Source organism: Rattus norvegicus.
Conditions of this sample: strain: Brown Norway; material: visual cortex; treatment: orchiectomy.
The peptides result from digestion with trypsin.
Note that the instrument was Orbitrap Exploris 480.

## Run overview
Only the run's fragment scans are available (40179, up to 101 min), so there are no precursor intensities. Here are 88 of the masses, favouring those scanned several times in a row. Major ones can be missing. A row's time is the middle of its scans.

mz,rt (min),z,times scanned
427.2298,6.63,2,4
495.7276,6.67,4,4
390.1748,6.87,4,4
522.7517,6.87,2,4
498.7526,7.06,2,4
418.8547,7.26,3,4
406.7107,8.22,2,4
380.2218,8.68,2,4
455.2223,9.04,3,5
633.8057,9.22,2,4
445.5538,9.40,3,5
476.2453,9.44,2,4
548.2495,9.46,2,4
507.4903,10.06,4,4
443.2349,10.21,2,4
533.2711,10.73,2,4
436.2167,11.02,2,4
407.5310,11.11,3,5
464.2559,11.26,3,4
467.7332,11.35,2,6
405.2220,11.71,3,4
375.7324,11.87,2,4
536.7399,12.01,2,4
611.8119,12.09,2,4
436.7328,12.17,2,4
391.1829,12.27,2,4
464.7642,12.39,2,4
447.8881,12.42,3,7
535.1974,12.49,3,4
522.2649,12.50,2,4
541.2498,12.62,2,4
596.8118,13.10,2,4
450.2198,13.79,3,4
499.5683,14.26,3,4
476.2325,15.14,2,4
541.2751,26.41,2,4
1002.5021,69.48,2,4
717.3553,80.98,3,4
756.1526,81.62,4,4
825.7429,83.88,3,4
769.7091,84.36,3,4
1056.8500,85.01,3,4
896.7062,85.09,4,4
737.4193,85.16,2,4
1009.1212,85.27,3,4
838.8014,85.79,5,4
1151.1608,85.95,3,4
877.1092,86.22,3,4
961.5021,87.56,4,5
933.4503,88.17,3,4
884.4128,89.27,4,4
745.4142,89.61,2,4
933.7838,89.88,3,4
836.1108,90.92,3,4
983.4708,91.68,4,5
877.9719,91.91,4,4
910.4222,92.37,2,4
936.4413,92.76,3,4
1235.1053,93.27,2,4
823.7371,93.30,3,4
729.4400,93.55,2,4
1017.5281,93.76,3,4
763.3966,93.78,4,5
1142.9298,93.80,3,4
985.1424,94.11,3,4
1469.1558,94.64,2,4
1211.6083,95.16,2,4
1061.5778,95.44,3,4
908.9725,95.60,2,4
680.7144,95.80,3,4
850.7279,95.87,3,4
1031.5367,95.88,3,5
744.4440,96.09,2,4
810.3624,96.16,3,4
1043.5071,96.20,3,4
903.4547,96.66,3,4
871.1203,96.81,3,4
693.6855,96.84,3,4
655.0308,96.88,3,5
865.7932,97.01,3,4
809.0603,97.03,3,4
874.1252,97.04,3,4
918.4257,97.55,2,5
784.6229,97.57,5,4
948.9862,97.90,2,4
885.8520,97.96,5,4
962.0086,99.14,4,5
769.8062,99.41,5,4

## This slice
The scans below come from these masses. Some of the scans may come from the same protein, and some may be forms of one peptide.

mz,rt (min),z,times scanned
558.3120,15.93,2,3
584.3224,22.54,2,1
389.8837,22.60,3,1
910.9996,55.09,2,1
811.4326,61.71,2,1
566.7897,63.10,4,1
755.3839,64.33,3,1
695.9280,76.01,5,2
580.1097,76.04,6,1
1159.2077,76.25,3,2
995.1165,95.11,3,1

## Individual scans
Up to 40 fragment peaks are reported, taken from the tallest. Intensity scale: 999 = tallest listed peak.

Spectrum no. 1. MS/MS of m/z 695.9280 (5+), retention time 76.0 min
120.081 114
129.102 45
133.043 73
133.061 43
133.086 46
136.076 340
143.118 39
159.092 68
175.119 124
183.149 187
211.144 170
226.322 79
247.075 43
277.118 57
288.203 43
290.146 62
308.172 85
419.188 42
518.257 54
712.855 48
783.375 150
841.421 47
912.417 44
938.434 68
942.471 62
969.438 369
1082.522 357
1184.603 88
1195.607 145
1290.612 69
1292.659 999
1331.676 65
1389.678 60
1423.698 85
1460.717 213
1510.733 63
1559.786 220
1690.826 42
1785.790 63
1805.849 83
Possible peptides: {"AVHGKDGKDYIFEVMDC[+57.0215]SMPLIGEHQVEDR": 0.99}
From: Synapsin-2 (Syn2, Q63537)
Peak labels:
  175.12 y1
  290.15 y2
  419.19 y3
  518.26 y4
  783.38 y6
  912.42 y7
  969.44 y8
  1082.52 y9
  1195.61 y10
  1292.66 y11
  1423.70 y12
  1510.73 y13
  1785.79 y15
  308.17 b3
  1184.60 b11
  1331.68 b12
  1460.72 b13
  1559.79 b14
  1690.83 b15
  1805.85 b16
  143.12 a2
  183.15 internal PL-CO
  211.14 internal PL
  247.08 internal MD
  277.12 internal FE
  120.08 F immonium
  133.04 C(cam) immonium
  136.08 Y immonium

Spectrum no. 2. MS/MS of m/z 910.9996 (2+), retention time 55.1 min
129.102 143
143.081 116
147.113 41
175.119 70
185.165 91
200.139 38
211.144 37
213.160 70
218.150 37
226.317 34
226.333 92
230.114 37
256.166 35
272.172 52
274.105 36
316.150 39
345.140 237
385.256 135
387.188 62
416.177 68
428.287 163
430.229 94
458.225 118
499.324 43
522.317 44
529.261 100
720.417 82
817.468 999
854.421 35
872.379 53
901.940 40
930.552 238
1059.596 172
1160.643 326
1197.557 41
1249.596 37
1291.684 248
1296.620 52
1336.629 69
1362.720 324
Possible peptides: {"AKVLLVVDEPHTDWAK": 0.90}
From: Synapsin-2 (Syn2, Q63537)
Peak labels:
  147.11 y1
  218.15 y2
  854.42 y7
  1197.56 y10
  1296.62 y11
  200.14 b2
  129.10 y1-H2O
Apparently also in the isolation window: AASDIAMTELPPTHPIR (2+), giving b2 143.08, y1 175.12, b3 230.11, b4 345.14, y3 385.26, b5 458.23, y4 522.32, b6 529.26, y6 720.42, y7 817.47, y8 930.55, y9 1059.60, y10 1160.64, y11 1291.68, y12 1362.72

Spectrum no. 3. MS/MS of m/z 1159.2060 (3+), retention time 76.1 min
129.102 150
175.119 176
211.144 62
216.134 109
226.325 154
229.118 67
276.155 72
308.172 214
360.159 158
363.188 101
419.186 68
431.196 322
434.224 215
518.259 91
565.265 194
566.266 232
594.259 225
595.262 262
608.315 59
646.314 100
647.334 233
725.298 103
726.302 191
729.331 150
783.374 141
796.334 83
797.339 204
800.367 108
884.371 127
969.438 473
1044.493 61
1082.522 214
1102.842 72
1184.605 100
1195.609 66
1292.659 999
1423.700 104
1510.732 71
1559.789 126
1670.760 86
The same neutral mass as scan 1, in a different charge state and at about the same time. Shared peaks include that scan's y4, y6, y8, y9, y10, y11, y12 and y13.
Possible peptides: {"AVHGKDGKDYIFEVMDC[+57.0215]SMPLIGEHQVEDR": 0.99}
From: Synapsin-2 (Syn2, Q63537)
Peak labels:
  175.12 y1
  419.19 y3
  518.26 y4
  646.31 y5
  783.37 y6
  969.44 y8
  1082.52 y9
  1195.61 y10
  1292.66 y11
  1423.70 y12
  1510.73 y13
  1670.76 y14
  308.17 b3
  608.32 b6
  1184.61 b11
  1559.79 b14
  211.14 internal PL
  229.12 internal EV
  360.16 internal EVM

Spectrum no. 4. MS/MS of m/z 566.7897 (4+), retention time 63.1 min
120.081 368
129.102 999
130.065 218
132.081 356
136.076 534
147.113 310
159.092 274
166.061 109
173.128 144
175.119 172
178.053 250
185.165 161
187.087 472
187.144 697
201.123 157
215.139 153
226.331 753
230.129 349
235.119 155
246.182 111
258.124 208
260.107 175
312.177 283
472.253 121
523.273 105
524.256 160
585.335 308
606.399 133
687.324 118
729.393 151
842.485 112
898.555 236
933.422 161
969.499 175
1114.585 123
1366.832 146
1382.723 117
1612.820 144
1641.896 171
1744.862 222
Possible peptides: {"TLGGEKFPLIEQTYYPN[+0.9840]HR": 0.80}
From: Synapsin-2 (Syn2, Q63537), if the peptide is right
Peak labels:
  175.12 y1
  312.18 y2
  524.26 y4
  687.32 y5
  215.14 b2
  933.42 y7-H2O
  187.14 a2
  120.08 F immonium
  136.08 Y immonium

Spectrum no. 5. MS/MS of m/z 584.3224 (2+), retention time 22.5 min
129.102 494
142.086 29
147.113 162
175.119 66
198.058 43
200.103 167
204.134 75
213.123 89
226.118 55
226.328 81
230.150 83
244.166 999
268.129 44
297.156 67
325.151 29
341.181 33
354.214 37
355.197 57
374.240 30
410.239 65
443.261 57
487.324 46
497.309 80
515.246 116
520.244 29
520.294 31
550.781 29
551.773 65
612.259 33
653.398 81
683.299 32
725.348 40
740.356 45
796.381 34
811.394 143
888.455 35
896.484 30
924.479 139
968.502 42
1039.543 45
Possible peptides: {"KAEADPQAIPK": 0.99}
From: Methyl-CpG-binding protein 2 (Mecp2, Q00566)
Peak labels:
  147.11 y1
  244.17 y2
  653.40 y6
  968.50 y9
  1039.54 y10
  515.25 b5
  740.36 b7
  811.39 b8
  924.48 b9
  129.10 y1-H2O
  896.48 a9
  200.10 internal QA
  226.12 internal PQ
  297.16 internal PQA
  410.24 internal PQAI

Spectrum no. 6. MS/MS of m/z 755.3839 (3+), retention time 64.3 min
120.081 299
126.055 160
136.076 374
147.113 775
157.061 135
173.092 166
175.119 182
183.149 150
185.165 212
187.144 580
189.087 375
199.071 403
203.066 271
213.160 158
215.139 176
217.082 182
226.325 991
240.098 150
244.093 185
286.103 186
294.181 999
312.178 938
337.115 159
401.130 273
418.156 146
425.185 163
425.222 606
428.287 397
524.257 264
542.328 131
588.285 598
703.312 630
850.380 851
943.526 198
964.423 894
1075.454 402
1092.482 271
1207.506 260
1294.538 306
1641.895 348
Possible peptides: {"TLGGEKFPLIEQTYYPN[+0.9840]HR": 0.85}
From: Synapsin-2 (Syn2, Q63537)
Peak labels:
  175.12 y1
  312.18 y2
  524.26 y4
  850.38 y6
  215.14 b2
  943.53 b9
  187.14 a2
  244.09 internal GGE
  120.08 F immonium
  136.08 Y immonium

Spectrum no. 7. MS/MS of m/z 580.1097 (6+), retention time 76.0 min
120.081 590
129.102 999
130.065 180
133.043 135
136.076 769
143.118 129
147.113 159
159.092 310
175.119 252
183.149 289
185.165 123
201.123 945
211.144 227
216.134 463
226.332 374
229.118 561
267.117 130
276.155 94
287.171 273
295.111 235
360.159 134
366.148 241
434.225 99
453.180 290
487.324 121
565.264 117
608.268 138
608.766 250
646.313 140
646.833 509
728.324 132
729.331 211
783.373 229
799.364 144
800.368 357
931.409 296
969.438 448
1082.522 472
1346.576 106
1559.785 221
The same neutral mass as scan 1, in a different charge state and at about the same time. Shared peaks include that scan's b14, y1, y6, y8 and y9.
Possible peptides: {"AVHGKDGKDYIFEVMDC[+57.0215]SMPLIGEHQVEDR": 0.60}
From: Synapsin-2 (Syn2, Q63537), if the peptide is right
Peak labels:
  175.12 y1
  646.31 y5
  783.37 y6
  969.44 y8
  1082.52 y9
  646.83 y11²⁺
  1559.79 b14
  143.12 a2
  360.16 internal EVM
  120.08 F immonium
  133.04 C(cam) immonium
  136.08 Y immonium

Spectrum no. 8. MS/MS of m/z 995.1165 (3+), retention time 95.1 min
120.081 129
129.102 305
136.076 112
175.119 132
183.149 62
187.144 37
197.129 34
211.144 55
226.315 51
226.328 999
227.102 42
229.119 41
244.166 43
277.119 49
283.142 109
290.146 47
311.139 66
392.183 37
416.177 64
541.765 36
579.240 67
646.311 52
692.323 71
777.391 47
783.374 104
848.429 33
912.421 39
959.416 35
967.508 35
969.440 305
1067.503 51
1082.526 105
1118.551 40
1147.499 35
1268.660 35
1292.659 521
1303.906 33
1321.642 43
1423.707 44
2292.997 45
Compared with scan 3, this peptide measures about 492.27 Da lighter. Recurring here: that scan's y1, y5, y6, y8, y9, y11 and y12. Moved by the same mass: that scan's b11 to 692.32 (b6 here), b14 to 1067.50 (b9 here).
Possible peptides: {"DGKDYIFEVMDC[+57.0215]SMPLIGEHQVEDR": 0.99}
From: Synapsin-2 (Syn2, Q63537)
Peak labels:
  175.12 y1
  290.15 y2
  646.31 y5
  783.37 y6
  912.42 y7
  969.44 y8
  1082.53 y9
  541.77 y9²⁺
  1292.66 y11
  1423.71 y12
  416.18 b4
  579.24 b5
  692.32 b6
  1067.50 b9
  283.14 b3-H2O
  183.15 internal PL-CO
  211.14 internal PL
  229.12 internal EV
  277.12 internal FE
  392.18 internal DYI
  120.08 F immonium
  136.08 Y immonium

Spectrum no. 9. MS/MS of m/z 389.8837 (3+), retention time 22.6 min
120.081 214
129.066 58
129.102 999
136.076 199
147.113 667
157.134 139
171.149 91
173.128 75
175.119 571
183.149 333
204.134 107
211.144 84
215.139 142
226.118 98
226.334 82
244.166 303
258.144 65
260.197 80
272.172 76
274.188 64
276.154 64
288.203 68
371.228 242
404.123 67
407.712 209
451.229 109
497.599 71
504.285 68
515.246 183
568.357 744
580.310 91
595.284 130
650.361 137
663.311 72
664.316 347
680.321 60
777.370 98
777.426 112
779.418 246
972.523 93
Same neutral mass as scan 5, at another charge and at about the same time. Shared peaks include that scan's b5, y1 and y2.
Possible peptides: {"KAEADPQAIPK": 0.90}
From: Methyl-CpG-binding protein 2 (Mecp2, Q00566)
Peak labels:
  147.11 y1
  244.17 y2
  515.25 b5
  129.10 y1-H2O
  595.28 b6-NH3

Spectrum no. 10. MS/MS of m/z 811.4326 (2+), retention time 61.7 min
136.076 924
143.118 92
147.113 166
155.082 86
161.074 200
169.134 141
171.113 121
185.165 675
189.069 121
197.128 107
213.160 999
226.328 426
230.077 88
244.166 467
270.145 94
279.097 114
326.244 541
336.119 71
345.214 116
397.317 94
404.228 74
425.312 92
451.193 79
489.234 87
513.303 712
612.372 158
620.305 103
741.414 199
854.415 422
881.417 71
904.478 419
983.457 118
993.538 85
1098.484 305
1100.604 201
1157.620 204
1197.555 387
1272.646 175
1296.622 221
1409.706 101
Relative to scan 2, this peptide measures about 199.13 Da lighter. Shared peaks include scan 2's y1, y7, y10 and y11.
Possible peptides: {"VLLVVDEPHTDWAK": 0.99}
From: Synapsin-2 (Syn2, Q63537)
Peak labels:
  147.11 y1
  404.23 y3
  620.31 y5
  854.42 y7
  983.46 y8
  1098.48 y9
  1197.56 y10
  1296.62 y11
  1409.71 y12
  213.16 b2
  326.24 b3
  425.31 b4
  185.17 a2
  397.32 a4
  451.19 internal PHTD

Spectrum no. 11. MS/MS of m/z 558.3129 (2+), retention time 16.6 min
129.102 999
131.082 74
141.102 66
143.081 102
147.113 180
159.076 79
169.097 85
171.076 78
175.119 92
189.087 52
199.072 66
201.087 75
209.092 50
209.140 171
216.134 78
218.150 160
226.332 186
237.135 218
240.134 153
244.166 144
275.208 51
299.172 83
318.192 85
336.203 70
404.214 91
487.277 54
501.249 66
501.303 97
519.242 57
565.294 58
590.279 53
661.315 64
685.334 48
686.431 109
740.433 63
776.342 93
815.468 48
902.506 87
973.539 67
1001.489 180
Possible peptides: {"AAASEGVQVKR": 0.90}
From: Methyl-CpG-binding protein 2 (Mecp2, Q00566)
Peak labels:
  175.12 y1
  686.43 y6
  815.47 y7
  902.51 y8
  973.54 y9
  487.28 y9²⁺
  143.08 b2
Apparently also in the isolation window: ESAEEKPKDAADGEAK (3+), giving y1 147.11, y2 218.15, y4 404.21, y5 519.24, y6 590.28, y7 661.32, y8 776.34, y10 1001.49

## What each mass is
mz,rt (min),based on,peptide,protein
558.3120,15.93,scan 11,AAASEGVQVKR,Mecp2
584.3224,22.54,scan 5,KAEADPQAIPK,Mecp2
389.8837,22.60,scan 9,KAEADPQAIPK,Mecp2
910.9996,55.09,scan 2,AKVLLVVDEPHTDWAK,Syn2
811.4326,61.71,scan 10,VLLVVDEPHTDWAK,Syn2
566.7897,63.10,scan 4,TLGGEKFPLIEQTYYPN[+0.9840]HR (uncertain),"Syn2, if the peptide is right"
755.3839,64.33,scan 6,TLGGEKFPLIEQTYYPN[+0.9840]HR,Syn2
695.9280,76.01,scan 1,AVHGKDGKDYIFEVMDC[+57.0215]SMPLIGEHQVEDR,Syn2
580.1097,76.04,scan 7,AVHGKDGKDYIFEVMDC[+57.0215]SMPLIGEHQVEDR (uncertain),"Syn2, if the peptide is right"
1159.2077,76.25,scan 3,AVHGKDGKDYIFEVMDC[+57.0215]SMPLIGEHQVEDR,Syn2
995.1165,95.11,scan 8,DGKDYIFEVMDC[+57.0215]SMPLIGEHQVEDR,Syn2

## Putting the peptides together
- Scans 1, 2, 3, 6, 8 and 10: 5 peptides of Synapsin-2 (Syn2, Q63537). These scans cover residues 114-129, 239-257 and 375-404 of its 586 residues. Scans 4 and 7 may belong here too.
- Scans 5, 9 and 11: 2 peptides of Methyl-CpG-binding protein 2 (Mecp2, Q00566). These scans cover residues 201-211 and 256-266 of its 492 residues.